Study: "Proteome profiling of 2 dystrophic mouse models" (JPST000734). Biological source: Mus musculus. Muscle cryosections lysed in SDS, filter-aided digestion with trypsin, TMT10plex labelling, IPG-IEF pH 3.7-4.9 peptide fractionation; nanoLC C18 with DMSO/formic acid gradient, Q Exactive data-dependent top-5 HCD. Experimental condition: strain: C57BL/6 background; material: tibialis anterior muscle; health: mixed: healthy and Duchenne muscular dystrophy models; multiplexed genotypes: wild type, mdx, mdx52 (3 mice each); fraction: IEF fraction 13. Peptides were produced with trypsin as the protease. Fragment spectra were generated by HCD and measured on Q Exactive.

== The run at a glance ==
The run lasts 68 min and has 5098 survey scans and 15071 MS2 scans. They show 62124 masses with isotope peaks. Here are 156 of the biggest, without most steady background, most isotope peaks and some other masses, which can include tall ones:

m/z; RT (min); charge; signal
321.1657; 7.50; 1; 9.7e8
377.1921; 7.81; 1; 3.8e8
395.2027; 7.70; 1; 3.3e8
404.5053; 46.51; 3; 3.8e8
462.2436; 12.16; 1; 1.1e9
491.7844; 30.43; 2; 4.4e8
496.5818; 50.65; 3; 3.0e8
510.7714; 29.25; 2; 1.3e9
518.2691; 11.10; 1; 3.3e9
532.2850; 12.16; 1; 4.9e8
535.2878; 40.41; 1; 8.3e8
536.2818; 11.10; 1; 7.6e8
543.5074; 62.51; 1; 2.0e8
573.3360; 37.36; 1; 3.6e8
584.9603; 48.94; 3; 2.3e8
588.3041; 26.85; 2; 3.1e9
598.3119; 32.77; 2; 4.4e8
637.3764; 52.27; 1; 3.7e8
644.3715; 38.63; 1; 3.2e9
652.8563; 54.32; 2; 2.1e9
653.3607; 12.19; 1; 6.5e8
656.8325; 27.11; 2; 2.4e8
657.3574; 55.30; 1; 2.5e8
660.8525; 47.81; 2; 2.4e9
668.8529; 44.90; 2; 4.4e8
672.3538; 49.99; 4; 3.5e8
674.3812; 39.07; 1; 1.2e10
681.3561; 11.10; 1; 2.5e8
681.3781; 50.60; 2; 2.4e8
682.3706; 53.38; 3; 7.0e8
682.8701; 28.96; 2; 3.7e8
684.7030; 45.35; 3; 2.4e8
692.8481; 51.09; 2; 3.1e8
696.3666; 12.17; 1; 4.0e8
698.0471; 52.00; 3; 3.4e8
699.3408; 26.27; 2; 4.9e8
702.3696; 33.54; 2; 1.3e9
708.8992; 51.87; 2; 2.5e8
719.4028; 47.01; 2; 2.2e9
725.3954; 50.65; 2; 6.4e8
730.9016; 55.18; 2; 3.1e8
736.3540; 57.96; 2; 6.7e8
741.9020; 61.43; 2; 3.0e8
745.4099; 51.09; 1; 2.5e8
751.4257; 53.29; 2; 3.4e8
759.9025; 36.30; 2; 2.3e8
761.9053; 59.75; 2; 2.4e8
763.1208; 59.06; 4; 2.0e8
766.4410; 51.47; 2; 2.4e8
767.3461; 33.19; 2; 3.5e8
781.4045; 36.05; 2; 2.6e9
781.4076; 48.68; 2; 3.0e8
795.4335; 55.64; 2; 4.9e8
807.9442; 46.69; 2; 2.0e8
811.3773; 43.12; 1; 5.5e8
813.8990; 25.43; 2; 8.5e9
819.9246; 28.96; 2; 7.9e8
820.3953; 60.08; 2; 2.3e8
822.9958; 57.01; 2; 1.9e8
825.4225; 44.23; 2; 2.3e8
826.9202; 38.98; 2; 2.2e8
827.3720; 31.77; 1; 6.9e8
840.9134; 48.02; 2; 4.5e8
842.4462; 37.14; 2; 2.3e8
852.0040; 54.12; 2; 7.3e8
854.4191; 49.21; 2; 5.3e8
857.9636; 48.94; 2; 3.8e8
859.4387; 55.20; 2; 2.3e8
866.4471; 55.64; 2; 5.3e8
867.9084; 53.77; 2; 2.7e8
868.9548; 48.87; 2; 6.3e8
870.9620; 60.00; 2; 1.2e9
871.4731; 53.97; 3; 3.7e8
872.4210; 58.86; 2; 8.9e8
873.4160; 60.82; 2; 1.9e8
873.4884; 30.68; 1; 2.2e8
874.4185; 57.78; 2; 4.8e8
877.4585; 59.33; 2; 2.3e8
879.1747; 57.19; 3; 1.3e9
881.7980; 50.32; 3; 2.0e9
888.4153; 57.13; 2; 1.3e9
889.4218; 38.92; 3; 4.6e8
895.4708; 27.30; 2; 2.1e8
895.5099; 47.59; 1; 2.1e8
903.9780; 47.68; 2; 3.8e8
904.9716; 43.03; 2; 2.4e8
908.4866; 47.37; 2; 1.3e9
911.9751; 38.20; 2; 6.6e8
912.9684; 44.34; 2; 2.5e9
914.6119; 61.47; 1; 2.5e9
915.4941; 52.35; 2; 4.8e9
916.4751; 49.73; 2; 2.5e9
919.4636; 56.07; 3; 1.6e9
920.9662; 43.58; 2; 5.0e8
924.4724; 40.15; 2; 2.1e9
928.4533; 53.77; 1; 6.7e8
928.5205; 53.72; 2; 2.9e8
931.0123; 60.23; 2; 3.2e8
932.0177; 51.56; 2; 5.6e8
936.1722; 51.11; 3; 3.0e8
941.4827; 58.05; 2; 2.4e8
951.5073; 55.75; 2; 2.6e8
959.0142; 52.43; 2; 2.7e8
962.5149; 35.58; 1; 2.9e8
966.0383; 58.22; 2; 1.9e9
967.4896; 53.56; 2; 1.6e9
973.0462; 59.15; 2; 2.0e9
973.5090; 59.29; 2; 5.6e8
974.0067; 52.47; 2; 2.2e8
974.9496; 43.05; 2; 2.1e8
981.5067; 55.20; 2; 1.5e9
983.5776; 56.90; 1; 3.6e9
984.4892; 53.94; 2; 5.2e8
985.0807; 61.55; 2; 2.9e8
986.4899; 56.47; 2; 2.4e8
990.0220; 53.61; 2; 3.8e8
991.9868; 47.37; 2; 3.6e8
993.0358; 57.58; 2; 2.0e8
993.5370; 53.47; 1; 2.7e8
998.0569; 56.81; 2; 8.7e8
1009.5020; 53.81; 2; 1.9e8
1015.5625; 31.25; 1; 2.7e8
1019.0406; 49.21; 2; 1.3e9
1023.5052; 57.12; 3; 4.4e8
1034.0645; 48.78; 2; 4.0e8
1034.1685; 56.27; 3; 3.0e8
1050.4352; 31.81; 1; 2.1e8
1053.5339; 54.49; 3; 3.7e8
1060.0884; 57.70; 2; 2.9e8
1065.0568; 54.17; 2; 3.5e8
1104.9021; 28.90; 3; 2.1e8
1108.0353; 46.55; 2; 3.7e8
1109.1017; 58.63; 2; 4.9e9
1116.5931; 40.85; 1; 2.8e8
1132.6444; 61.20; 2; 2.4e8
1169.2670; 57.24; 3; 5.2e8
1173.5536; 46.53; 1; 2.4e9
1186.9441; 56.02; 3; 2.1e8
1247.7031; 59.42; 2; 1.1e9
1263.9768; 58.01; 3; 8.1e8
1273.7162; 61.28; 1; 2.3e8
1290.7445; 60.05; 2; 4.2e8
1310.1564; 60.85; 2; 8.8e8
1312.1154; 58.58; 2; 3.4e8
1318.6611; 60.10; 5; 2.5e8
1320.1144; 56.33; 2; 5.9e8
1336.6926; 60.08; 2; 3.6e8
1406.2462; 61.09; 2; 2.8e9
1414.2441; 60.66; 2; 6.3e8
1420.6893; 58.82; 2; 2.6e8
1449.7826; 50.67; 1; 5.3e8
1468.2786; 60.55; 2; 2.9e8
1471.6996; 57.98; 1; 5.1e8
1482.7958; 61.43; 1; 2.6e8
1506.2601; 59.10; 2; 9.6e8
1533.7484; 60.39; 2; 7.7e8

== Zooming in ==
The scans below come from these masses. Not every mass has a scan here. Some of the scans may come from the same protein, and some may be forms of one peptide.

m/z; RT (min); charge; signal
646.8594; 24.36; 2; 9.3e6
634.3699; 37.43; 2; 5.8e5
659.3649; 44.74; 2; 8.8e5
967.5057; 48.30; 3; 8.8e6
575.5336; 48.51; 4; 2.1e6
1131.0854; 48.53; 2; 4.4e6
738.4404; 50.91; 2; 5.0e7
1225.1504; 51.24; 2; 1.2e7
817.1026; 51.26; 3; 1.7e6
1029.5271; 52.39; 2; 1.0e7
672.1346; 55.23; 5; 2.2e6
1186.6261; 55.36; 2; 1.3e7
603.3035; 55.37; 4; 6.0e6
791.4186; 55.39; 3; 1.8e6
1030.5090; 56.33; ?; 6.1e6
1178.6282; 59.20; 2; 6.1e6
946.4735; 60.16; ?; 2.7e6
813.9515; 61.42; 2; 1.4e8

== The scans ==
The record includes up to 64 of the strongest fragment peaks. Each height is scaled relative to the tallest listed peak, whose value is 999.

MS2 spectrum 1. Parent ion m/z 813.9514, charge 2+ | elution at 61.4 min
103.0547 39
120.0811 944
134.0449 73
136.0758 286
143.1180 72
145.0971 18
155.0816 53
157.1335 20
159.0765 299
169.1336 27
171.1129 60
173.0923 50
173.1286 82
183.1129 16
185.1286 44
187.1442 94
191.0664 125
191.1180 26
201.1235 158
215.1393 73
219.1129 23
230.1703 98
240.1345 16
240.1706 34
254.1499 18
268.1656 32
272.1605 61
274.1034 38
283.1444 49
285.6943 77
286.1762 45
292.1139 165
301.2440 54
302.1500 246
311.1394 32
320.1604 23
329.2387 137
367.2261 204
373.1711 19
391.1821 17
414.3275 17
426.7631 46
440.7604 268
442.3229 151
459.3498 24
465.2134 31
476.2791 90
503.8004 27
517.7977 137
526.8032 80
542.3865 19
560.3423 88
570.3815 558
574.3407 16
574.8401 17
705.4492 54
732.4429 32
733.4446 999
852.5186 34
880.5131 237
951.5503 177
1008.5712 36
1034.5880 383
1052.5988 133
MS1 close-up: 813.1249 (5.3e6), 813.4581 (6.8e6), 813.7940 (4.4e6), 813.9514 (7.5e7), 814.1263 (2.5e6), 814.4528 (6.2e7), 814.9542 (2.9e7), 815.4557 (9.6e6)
Annotation: imm(F) 120.0811; y_1 134.0449; imm(Y) 136.0758; int(AV-CO) 143.1180; int(AT-CO) 145.0971; int(AT-H2O) 155.0816; int(IA-CO) 157.1335; int(TG) 159.0765; int(AV) 171.1129; int(AT) 173.0923; int(VT-CO) 173.1286; int(VT-H2O) 183.1129; int(IA) 185.1286; int(TI-CO) 187.1442; y_2 191.0664; int(FA-CO) 191.1180; int(VT) 201.1235; int(TI) 215.1393; int(FA) 219.1129; intact tag 230.1703; int(AVT-H2O) 254.1499; int(ATI-H2O) 268.1656; int(AVT) 272.1605; y_3-H2O 274.1034; int(YF-CO) 283.1444; int(ATI) 286.1762; y_3 292.1139; a_1 301.2440; int(FAT-H2O) 302.1500; int(YF) 311.1394; int(FAT) 320.1604; b_1 329.2387; y_4-H2O 373.1711; y_4 391.1821; a_2 414.3275; b_2 442.3229; a_3 542.3865; b_3 570.3815; a_4 705.4492; b_4 733.4446; a_5 852.5186; b_5 880.5131; b_6 951.5503; b_7-H2O 1034.5880; b_7 1052.5988
What it could be:
  (+229.16)-VIQYFATIAVTGD, probability 99%
Source protein: Myosin-4 (Myh4, Q5SX39) (or a close relative)

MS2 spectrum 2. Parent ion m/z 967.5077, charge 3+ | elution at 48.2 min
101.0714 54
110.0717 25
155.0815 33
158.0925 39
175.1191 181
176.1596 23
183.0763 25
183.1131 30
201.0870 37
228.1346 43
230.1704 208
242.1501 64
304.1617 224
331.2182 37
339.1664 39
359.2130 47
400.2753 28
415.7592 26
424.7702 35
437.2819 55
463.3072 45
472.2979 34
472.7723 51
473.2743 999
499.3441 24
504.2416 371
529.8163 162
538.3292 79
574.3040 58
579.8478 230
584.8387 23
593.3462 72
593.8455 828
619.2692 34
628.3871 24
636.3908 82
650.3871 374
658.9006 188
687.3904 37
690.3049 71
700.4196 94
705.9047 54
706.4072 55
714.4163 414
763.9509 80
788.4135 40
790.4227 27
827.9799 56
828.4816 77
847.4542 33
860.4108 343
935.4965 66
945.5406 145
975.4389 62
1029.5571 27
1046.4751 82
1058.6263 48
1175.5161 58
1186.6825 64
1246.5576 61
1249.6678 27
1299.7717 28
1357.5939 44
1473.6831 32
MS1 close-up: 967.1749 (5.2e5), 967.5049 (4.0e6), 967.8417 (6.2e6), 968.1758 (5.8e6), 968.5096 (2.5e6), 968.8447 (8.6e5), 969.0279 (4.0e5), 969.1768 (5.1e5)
Annotation: imm(Q) 101.0714; y_1-NH3 158.0925; y_1 175.1191; int(AE-H2O) 183.0763; int(AE) 201.0870; int(QV) 228.1346; intact tag 230.1704; int(LQ) 242.1501; y_2 304.1617; a_1 331.2182; b_1 359.2130; b_3(2+) 415.7592; b_4(2+) 473.2743; y_4 504.2416; b_5(2+) 529.8163; b_6-H2O(2+) 584.8387; b_6(2+) 593.8455; y_5 619.2692; b_7(2+) 650.3871; y_6 690.3049; int(K(+229.16)NDL) 700.4196; b_8-NH3(2+) 705.9047; b_8-NH3(2+) isotope 706.4072; b_8(2+) 714.4163; b_9(2+) 763.9509; b_10(2+) 827.9799; b_10(2+) isotope 828.4816; y_8 860.4108; b_4 945.5406; y_9 975.4389; y_10 1046.4751; b_5 1058.6263; y_11 1175.5161; b_6 1186.6825; y_12 1246.5576; b_7 1299.7717; y_13-NH3 1357.5939; y_14 1473.6831
What it could be:
  (+229.16)-EK(+229.16)NDLQLQVQAEADGLADAEER, probability 99%
Source protein: Myosin-4 (Myh4, Q5SX39)

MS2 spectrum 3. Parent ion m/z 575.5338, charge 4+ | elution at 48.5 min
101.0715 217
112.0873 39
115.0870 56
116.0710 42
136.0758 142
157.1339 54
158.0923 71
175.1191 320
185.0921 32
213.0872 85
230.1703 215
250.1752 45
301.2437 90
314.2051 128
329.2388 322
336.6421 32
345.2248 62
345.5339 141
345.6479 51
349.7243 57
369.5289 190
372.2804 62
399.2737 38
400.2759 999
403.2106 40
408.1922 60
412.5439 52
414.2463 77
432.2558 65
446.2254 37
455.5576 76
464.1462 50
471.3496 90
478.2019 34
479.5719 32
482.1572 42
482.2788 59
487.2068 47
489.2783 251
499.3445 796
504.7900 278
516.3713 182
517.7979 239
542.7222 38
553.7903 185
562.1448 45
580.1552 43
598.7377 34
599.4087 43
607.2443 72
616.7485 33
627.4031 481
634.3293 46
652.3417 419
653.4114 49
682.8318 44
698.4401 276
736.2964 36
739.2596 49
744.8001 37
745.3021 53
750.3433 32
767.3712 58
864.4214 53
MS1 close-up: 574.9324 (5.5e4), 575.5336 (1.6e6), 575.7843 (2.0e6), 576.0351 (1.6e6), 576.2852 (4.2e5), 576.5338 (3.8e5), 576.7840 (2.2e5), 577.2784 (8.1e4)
Annotation: imm(Q) 101.0715; imm(R-NH3) 112.0873; imm(Y) 136.0758; y_1-NH3 158.0923; y_1 175.1191; int(PD-CO) 185.0921; int(PD) 213.0872; intact tag 230.1703; a_1 301.2437; b_1 329.2388; y_3 345.2248; a_2 372.2804; b_2 400.2759; y_4-H2O 414.2463; y_4 432.2558; a_3 471.3496; y_5 489.2783; b_3 499.3445; a_4 599.4087; y_11-H2O(2+) 607.2443; b_4 627.4031; y_6-H2O 634.3293; y_6 652.3417; b_5 698.4401; y_14(2+) 744.8001; y_14(2+) isotope 745.3021; y_7-NH3 750.3433; y_7 767.3712; y_8 864.4214
What it could be:
  (+229.16)-VAVQAIAADEEAPDYGSGIR plus a calcium ion in place of two protons (+37.947 Da), site not determined, probability 90%
Source protein: Kinesin-like protein KIF1B (Kif1b, Q60575)

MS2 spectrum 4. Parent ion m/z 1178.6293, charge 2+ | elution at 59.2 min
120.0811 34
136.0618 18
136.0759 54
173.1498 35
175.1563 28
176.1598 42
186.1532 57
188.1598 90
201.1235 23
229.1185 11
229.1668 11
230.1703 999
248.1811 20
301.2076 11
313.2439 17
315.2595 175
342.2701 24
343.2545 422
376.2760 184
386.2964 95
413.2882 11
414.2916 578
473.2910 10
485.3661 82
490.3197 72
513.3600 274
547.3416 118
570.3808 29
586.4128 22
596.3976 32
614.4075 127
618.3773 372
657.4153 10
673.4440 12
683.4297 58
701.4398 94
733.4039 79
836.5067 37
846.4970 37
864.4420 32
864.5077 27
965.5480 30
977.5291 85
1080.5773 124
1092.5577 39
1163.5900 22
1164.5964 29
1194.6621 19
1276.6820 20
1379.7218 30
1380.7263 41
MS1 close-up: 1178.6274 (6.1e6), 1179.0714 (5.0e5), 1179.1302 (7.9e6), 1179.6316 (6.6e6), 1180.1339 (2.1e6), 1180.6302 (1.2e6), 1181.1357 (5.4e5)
Annotation: imm(Y) 136.0759; int(VT) 201.1235; int(DI) 229.1185; intact tag 230.1703; a_1 315.2595; b_1 343.2545; y_1 376.2760; a_2 386.2964; b_2 414.2916; y_2-NH3 473.2910; a_3 485.3661; y_2 490.3197; b_3 513.3600; y_3 547.3416; a_4 586.4128; b_4-H2O 596.3976; b_4 614.4075; y_4 618.3773; a_5 673.4440; b_5-H2O 683.4297; b_5 701.4398; y_5 733.4039; a_6 836.5067; b_6-H2O 846.4970; y_6 864.4420; b_6 864.5077; b_7 965.5480; y_7 977.5291; b_8 1080.5773; y_8 1092.5577; y_9 1163.5900; y_9 isotope 1164.5964; y_10 1276.6820; b_11 1379.7218; b_11 isotope 1380.7263
What it could be:
  (+229.16)-LAVTSYTDIADLMDAGNK(+229.16), probability 99%
Source protein: Kinesin-like protein KIF1B (Kif1b, Q60575)

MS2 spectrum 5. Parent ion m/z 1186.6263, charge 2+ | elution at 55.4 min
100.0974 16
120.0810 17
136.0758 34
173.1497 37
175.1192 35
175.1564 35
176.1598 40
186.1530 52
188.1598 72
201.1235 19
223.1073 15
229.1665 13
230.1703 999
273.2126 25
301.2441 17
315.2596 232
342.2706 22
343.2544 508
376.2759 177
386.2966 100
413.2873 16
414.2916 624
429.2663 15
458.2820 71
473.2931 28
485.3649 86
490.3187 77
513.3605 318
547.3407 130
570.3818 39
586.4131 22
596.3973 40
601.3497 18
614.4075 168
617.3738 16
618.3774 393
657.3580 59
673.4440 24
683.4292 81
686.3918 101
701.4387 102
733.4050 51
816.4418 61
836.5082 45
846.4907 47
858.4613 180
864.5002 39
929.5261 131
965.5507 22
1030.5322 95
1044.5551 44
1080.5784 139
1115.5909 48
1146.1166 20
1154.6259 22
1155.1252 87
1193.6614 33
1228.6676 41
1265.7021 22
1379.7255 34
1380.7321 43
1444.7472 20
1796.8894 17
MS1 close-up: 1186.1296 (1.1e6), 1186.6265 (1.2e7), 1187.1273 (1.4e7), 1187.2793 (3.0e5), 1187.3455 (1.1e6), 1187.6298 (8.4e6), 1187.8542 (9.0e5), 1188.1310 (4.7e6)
Compared with scan 4, this peptide measures about 15.99 Da heavier. Recurring here: that scan's b_7, b_8, b_11, y_1, y_2, y_3, y_4 and y_5.
Annotation: imm(Y) 136.0758; int(VT) 201.1235; intact tag 230.1703; a_1 315.2596; b_1 343.2544; y_1 376.2759; a_2 386.2966; b_2 414.2916; y_2-NH3 473.2931; a_3 485.3649; y_2 490.3187; b_3 513.3605; y_3 547.3407; a_4 586.4131; b_4-H2O 596.3973; y_4-NH3 601.3497; b_4 614.4075; y_4 618.3774; a_5 673.4440; b_5-H2O 683.4292; b_5 701.4387; y_5 733.4050; y_6-CH4SO 816.4418; a_6 836.5082; b_6-H2O 846.4907; b_6 864.5002; y_7-CH4SO 929.5261; b_7 965.5507; y_8-CH4SO 1044.5551; b_8 1080.5784; y_9-CH4SO 1115.5909; precursor-CH4SO(2+) 1154.6259; b_9 1193.6614; y_10-CH4SO 1228.6676; b_11 1379.7255; b_11 isotope 1380.7321; y_12-CH4SO 1444.7472
What it could be:
  (+229.16)-LAVTSYTDIADLM(+15.99)DAGNK(+229.16), probability 99%
Source protein: Kinesin-like protein KIF1B (Kif1b, Q60575)

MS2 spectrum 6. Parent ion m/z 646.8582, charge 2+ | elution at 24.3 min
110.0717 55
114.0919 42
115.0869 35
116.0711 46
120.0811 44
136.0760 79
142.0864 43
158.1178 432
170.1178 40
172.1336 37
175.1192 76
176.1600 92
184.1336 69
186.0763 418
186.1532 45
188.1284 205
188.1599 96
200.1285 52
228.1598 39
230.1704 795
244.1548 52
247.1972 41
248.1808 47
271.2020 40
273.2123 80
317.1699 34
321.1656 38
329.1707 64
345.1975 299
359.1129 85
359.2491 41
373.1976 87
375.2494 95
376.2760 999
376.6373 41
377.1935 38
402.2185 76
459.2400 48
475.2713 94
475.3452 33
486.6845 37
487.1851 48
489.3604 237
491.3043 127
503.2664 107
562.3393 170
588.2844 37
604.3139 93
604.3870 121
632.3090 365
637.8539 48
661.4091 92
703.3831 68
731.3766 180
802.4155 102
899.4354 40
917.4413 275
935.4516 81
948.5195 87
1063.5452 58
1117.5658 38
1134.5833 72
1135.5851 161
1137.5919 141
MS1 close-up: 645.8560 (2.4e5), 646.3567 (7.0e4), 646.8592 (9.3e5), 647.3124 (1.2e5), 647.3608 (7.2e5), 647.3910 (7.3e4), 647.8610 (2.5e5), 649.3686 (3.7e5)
Annotation: intact tag 230.1704; b_1 345.1975; y_1-NH3 359.2491; y_1 376.2760; b_2 402.2185; a_3 475.2713; y_2 491.3043; b_3 503.2664; y_3 562.3393; a_4 604.3139; b_4 632.3090; precursor-H2O(2+) 637.8539; y_4 661.4091; a_5 703.3831; b_5 731.3766; b_6 802.4155; b_7-H2O 899.4354; b_7 917.4413; y_7 948.5195
What it could be:
  (+229.16)-DGTEVADK(+229.16), probability 99%
Source protein: Myosin-4 (Myh4, Q5SX39) (or a close relative)

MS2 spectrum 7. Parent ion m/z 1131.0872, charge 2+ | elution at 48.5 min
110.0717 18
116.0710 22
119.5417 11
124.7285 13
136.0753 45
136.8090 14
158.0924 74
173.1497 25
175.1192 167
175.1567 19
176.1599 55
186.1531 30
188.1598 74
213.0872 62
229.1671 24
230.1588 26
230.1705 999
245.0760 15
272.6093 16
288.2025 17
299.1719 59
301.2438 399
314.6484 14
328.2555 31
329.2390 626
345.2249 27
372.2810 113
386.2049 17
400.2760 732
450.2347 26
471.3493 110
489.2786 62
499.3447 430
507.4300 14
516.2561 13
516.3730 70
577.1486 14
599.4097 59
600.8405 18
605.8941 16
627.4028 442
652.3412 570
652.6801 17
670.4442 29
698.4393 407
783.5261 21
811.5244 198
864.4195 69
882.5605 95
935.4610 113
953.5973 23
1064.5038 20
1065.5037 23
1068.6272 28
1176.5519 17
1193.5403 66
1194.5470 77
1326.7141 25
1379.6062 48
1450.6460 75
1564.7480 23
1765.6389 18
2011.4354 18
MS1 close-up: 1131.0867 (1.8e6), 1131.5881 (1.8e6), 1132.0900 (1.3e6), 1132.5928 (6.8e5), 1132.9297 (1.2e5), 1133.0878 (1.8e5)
Relative to scan 3, this peptide measures about 37.95 Da lighter. The peaks in common include scan 3's b_3, b_4, b_5, y_1, y_3, y_5, y_6 and y_8.
Annotation: imm(Y) 136.0753; y_1-NH3 158.0924; y_1 175.1192; int(PD) 213.0872; intact tag 230.1705; int(DE) 245.0760; y_2 288.2025; int(AVQ) 299.1719; a_1 301.2438; b_1 329.2390; y_3 345.2249; a_2 372.2810; b_2 400.2760; a_3 471.3493; y_5 489.2786; b_3 499.3447; a_4 599.4097; b_4 627.4028; y_6 652.3412; a_5 670.4442; b_5 698.4393; a_6 783.5261; b_6 811.5244; y_8 864.4195; b_7 882.5605; y_9 935.4610; b_8 953.5973; y_10 1064.5038; y_10 isotope 1065.5037; b_9 1068.6272; y_11 1193.5403; y_11 isotope 1194.5470; b_11 1326.7141; y_13 1379.6062; y_14 1450.6460
What it could be:
  (+229.16)-VAVQAIAADEEAPDYGSGIR, probability 99%
Source protein: Kinesin-like protein KIF1B (Kif1b, Q60575)

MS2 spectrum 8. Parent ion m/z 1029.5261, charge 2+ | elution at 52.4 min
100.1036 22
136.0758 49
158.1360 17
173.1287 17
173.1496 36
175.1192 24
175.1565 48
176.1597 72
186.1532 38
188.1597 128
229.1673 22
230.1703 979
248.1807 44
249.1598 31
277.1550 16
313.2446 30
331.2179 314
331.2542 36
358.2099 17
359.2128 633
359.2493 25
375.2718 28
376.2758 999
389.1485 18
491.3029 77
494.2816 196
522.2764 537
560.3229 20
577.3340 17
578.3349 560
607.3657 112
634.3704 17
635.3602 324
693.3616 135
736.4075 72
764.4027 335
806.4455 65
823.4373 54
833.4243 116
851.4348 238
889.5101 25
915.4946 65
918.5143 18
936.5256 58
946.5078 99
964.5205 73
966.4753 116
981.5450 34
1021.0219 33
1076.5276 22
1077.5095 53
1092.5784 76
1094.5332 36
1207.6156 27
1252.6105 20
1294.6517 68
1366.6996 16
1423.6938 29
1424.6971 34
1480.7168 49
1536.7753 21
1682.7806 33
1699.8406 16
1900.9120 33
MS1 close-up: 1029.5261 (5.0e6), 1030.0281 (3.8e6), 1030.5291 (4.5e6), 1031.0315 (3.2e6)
Annotation: imm(Y) 136.0758; intact tag 230.1703; int(YL-CO) 249.1598; int(YL) 277.1550; a_1 331.2179; b_1 359.2128; y_1-NH3 359.2493; y_1 376.2758; int(C(+57.02)LD) 389.1485; y_2 491.3029; a_2 494.2816; b_2 522.2764; y_3-H2O 560.3229; y_3 578.3349; a_3 607.3657; b_3 635.3602; y_4 693.3616; a_4 736.4075; b_4 764.4027; y_5 806.4455; a_5 823.4373; b_5-H2O 833.4243; b_5 851.4348; a_6 936.5256; b_6-H2O 946.5078; b_6 964.5205; y_6 966.4753; precursor-NH3(2+) 1021.0219; y_7-H2O 1076.5276; y_7-NH3 1077.5095; b_7 1092.5784; y_7 1094.5332; y_8 1207.6156; b_8 1252.6105; y_9 1294.6517; y_10 1423.6938; y_10 isotope 1424.6971; b_10 1480.7168; y_11 1536.7753; b_12 1682.7806; y_12 1699.8406
What it could be:
  (+229.16)-EYLESLQC(+57.02)LDSDK(+229.16), probability 99%
Source protein: E3 SUMO-protein ligase RanBP2 (Ranbp2, Q9ERU9)

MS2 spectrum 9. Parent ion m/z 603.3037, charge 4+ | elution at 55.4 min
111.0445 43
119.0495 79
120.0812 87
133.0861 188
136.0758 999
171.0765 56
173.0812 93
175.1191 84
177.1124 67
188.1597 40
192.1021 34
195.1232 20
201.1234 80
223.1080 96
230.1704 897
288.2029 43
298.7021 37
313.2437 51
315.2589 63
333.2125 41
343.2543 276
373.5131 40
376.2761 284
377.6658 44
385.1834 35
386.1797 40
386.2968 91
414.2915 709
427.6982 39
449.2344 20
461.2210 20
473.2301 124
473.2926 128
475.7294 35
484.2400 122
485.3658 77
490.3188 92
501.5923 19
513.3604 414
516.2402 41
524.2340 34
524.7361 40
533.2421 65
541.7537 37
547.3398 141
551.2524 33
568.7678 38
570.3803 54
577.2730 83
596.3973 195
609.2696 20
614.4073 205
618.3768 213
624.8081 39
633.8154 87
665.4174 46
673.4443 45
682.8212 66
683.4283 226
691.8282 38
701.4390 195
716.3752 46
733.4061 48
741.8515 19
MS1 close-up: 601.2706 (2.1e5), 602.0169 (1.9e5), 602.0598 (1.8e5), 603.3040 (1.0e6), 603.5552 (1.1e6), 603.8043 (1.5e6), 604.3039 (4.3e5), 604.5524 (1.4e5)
Compared with scan 5, this peptide measures about 37.95 Da heavier. The peaks in common include scan 5's b_2, b_3, b_4, b_5, y_1, y_2, y_3 and y_4.
Annotation: imm(Y) 136.0758; int(VT) 201.1234; intact tag 230.1704; a_1 315.2589; b_1 343.2543; y_1 376.2761; y_5-NH3(2+) 377.6658; y_5(2+) 386.1797; a_2 386.2968; b_2 414.2915; y_2-NH3 473.2926; y_7-CH4SO(2+) 484.2400; a_3 485.3658; y_2 490.3188; b_3 513.3604; y_7(2+) 516.2402; y_3 547.3398; y_9-CH4SO(2+) 577.2730; b_4-H2O 596.3973; y_9(2+) 609.2696; b_4 614.4073; y_4 618.3768; a_5 673.4443; b_5-H2O 683.4283; b_5 701.4390
What it could be:
  (+229.16)-LAVTSYTDIADLM(+15.99)DAGNK(+229.16) with a calcium ion in place of two protons (+37.947 Da) (unlocalised), probability 90%
Source protein: Kinesin-like protein KIF1B (Kif1b, Q60575)

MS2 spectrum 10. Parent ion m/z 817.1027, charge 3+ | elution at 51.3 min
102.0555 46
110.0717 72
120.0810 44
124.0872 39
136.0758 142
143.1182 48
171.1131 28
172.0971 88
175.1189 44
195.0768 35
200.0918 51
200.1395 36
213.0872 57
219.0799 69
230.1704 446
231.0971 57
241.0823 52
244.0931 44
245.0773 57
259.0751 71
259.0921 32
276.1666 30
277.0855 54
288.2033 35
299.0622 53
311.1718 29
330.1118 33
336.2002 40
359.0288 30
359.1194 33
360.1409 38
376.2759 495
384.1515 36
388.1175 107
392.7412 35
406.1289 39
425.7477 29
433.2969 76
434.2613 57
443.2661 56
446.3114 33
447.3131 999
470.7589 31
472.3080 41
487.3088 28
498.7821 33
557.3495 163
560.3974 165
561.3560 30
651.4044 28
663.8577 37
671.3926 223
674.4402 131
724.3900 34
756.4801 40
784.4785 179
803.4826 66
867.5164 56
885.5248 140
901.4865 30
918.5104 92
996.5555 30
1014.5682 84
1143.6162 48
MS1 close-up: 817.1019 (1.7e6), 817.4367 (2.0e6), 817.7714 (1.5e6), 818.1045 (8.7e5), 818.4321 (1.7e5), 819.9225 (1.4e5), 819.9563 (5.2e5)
Annotation: imm(E) 102.0555; int(GL-CO) 143.1182; int(GL) 171.1131; int(TE-H2O) 213.0872; int(M(+15.99)A) 219.0799; intact tag 230.1704; int(TE) 231.0971; int(EE-H2O) 241.0823; int(EN) 244.0931; int(DE) 245.0773; int(EM(+15.99)-H2O) 259.0751; int(EE) 259.0921; int(EM(+15.99)) 277.0855; b_3(2+) 336.2002; int(DEN) 359.1194; int(TEE) 360.1409; y_1 376.2759; int(EEM(+15.99)-H2O) 388.1175; b_4(2+) 392.7412; int(EEM(+15.99)) 406.1289; b_5-H2O(2+) 434.2613; b_5(2+) 443.2661; y_2 447.3131; b_6-H2O(2+) 498.7821; b_2 557.3495; y_3 560.3974; b_3 671.3926; y_4 674.4402; a_4 756.4801; b_4 784.4785; y_5 803.4826; b_5-H2O 867.5164; b_5 885.5248; y_6-NH3 901.4865; y_6 918.5104; b_6-H2O 996.5555; b_6 1014.5682; b_7 1143.6162
What it could be:
  (+229.16)-VK(+100.02)NLTEEM(+15.99)AGLDENIAK(+229.16), probability 90%
Source protein: Myosin-4 (Myh4, Q5SX39) (or a close relative)

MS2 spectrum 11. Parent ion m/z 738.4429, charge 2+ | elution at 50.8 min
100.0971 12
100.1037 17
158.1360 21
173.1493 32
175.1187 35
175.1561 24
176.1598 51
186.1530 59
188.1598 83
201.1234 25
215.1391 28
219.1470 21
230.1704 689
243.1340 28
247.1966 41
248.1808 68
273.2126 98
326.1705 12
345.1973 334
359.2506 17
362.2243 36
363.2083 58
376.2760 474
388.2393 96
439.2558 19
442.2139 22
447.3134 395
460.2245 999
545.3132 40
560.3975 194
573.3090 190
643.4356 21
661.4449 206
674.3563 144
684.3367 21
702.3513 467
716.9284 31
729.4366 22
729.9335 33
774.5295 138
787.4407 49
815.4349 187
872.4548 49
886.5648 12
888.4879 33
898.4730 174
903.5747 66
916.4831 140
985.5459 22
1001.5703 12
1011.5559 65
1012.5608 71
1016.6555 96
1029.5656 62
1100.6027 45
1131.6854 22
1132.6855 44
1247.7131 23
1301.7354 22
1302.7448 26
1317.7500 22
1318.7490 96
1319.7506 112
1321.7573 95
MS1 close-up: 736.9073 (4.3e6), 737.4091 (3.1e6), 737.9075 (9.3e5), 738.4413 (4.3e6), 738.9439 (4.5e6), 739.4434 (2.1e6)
Annotation: int(LT) 215.1391; intact tag 230.1704; int(LE) 243.1340; b_1 345.1973; y_1-NH3 359.2506; y_1 376.2760; b_2-H2O 442.2139; y_2 447.3134; b_2 460.2245; a_3 545.3132; y_3 560.3975; b_3 573.3090; y_4-H2O 643.4356; y_4 661.4449; a_4 674.3563; b_4-H2O 684.3367; b_4 702.3513; precursor-H2O(2+) 729.4366; precursor-NH3(2+) 729.9335; y_5 774.5295; a_5 787.4407; b_5 815.4349; a_6 888.4879; b_6-H2O 898.4730; y_6 903.5747; b_6 916.4831; a_7 1001.5703; b_7-H2O 1011.5559; b_7-H2O isotope 1012.5608; y_7 1016.6555; b_7 1029.5656; b_8 1100.6027; y_8 1131.6854
What it could be:
  (+229.16)-DDLELTLAK(+229.16), probability 99%
Source protein: Myosin-4 (Myh4, Q5SX39) (or a close relative)

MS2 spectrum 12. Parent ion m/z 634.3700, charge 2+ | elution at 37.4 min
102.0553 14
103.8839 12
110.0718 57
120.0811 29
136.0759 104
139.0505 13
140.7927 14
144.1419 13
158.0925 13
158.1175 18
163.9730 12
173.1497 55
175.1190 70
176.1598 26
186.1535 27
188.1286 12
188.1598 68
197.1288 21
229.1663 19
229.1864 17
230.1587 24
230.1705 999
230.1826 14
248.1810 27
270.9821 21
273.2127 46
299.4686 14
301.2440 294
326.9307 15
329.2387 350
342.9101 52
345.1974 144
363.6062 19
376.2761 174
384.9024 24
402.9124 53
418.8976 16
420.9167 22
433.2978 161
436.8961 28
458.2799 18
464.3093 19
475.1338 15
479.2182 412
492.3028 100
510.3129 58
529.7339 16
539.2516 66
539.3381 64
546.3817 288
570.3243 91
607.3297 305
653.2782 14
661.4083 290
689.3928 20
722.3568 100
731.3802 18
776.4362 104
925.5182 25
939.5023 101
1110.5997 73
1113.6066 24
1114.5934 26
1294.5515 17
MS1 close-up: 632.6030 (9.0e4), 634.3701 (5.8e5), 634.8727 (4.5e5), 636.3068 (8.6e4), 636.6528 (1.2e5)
Annotation: imm(Y) 136.0759; intact tag 230.1705; a_1 301.2440; b_1 329.2387; y_1 376.2761; y_2 433.2978; a_2 464.3093; b_2 492.3028; y_3 546.3817; b_3 607.3297; y_4 661.4083; b_4 722.3568; y_5 776.4362; y_6 939.5023
What it could be:
  (+229.16)-VYN(+0.98)DIGK(+229.16), probability 99%
Source protein: Kinesin-like protein KIF1B (Kif1b, Q60575)

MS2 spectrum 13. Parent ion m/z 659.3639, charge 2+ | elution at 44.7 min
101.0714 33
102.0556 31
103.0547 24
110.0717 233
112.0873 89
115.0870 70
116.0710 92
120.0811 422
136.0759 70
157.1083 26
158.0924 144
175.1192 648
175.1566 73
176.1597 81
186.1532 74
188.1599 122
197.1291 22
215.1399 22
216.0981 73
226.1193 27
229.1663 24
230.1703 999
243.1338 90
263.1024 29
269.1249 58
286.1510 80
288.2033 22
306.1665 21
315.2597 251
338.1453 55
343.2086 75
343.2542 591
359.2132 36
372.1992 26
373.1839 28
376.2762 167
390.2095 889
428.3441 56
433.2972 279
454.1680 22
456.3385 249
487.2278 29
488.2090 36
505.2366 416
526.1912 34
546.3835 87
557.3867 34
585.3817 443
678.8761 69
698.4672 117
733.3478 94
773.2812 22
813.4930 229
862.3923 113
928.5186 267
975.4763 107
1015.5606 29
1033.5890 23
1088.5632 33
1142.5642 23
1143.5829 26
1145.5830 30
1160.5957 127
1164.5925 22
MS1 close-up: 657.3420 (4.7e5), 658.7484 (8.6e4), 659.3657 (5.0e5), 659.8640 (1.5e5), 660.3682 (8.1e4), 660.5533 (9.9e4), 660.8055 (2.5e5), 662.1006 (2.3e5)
Annotation: imm(Q) 101.0714; imm(E) 102.0556; imm(R-NH3) 112.0873; y_1-H2O 157.1083; y_1-NH3 158.0924; y_1 175.1192; int(IE-CO) 215.1399; int(SQ) 216.0981; intact tag 230.1703; int(IE) 243.1338; y_2-NH3 286.1510; a_1 315.2597; b_1 343.2542; y_3-H2O 372.1992; y_3-NH3 373.1839; y_3 390.2095; a_2 428.3441; b_2 456.3385; y_4-H2O 487.2278; y_4-NH3 488.2090; y_4 505.2366; a_3 557.3867; b_3 585.3817; b_4 698.4672; y_6 733.3478; b_5 813.4930; y_7 862.3923; b_6 928.5186; y_8 975.4763; b_7 1015.5606
What it could be:
  (+229.16)-LIELDDSQR, probability 99%
Source protein: DENN domain-containing protein 4C (Dennd4c, A6H8H2)

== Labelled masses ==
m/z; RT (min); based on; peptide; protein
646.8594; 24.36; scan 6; (+229.16)-DGTEVADK(+229.16); Myh4 (or a close relative)
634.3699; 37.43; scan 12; (+229.16)-VYN(+0.98)DIGK(+229.16); Kif1b
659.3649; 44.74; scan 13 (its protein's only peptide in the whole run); (+229.16)-LIELDDSQR; Dennd4c (rests on one peptide)
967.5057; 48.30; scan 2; (+229.16)-EK(+229.16)NDLQLQVQAEADGLADAEER; Myh4
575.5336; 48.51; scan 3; (+229.16)-VAVQAIAADEEAPDYGSGIR with a calcium ion in place of two protons (+37.947 Da) (unlocalised); Kif1b
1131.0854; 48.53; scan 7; (+229.16)-VAVQAIAADEEAPDYGSGIR; Kif1b
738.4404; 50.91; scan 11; (+229.16)-DDLELTLAK(+229.16); Myh4 (or a close relative)
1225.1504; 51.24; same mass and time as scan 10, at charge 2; (+229.16)-VK(+100.02)NLTEEM(+15.99)AGLDENIAK(+229.16); Myh4 (or a close relative)
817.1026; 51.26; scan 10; (+229.16)-VK(+100.02)NLTEEM(+15.99)AGLDENIAK(+229.16); Myh4 (or a close relative)
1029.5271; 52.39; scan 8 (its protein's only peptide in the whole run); (+229.16)-EYLESLQC(+57.02)LDSDK(+229.16); Ranbp2 (rests on one peptide)
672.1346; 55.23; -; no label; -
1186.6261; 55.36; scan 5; (+229.16)-LAVTSYTDIADLM(+15.99)DAGNK(+229.16); Kif1b
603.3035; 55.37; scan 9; (+229.16)-LAVTSYTDIADLM(+15.99)DAGNK(+229.16) + a calcium ion in place of two protons (+37.947 Da) (site open); Kif1b
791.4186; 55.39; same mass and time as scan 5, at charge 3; (+229.16)-LAVTSYTDIADLM(+15.99)DAGNK(+229.16); Kif1b
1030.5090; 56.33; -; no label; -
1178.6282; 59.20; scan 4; (+229.16)-LAVTSYTDIADLMDAGNK(+229.16); Kif1b
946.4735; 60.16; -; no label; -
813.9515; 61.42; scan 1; (+229.16)-VIQYFATIAVTGD; Myh4 (or a close relative)

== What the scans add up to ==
- Scans 1, 2, 6, 10 and 11: 5 peptides of Myosin-4 (Myh4, Q5SX39). These scans cover residues 192-204, 379-386, 887-908, 959-967 and 979-995 of its 1939 residues. 4 of the peptides could also come from a close relative.
- Scans 3, 4, 5, 7, 9 and 12: 3 peptides of Kinesin-like protein KIF1B (Kif1b, Q60575). These scans cover residues 73-79, 184-201 and 1008-1027 of its 1816 residues.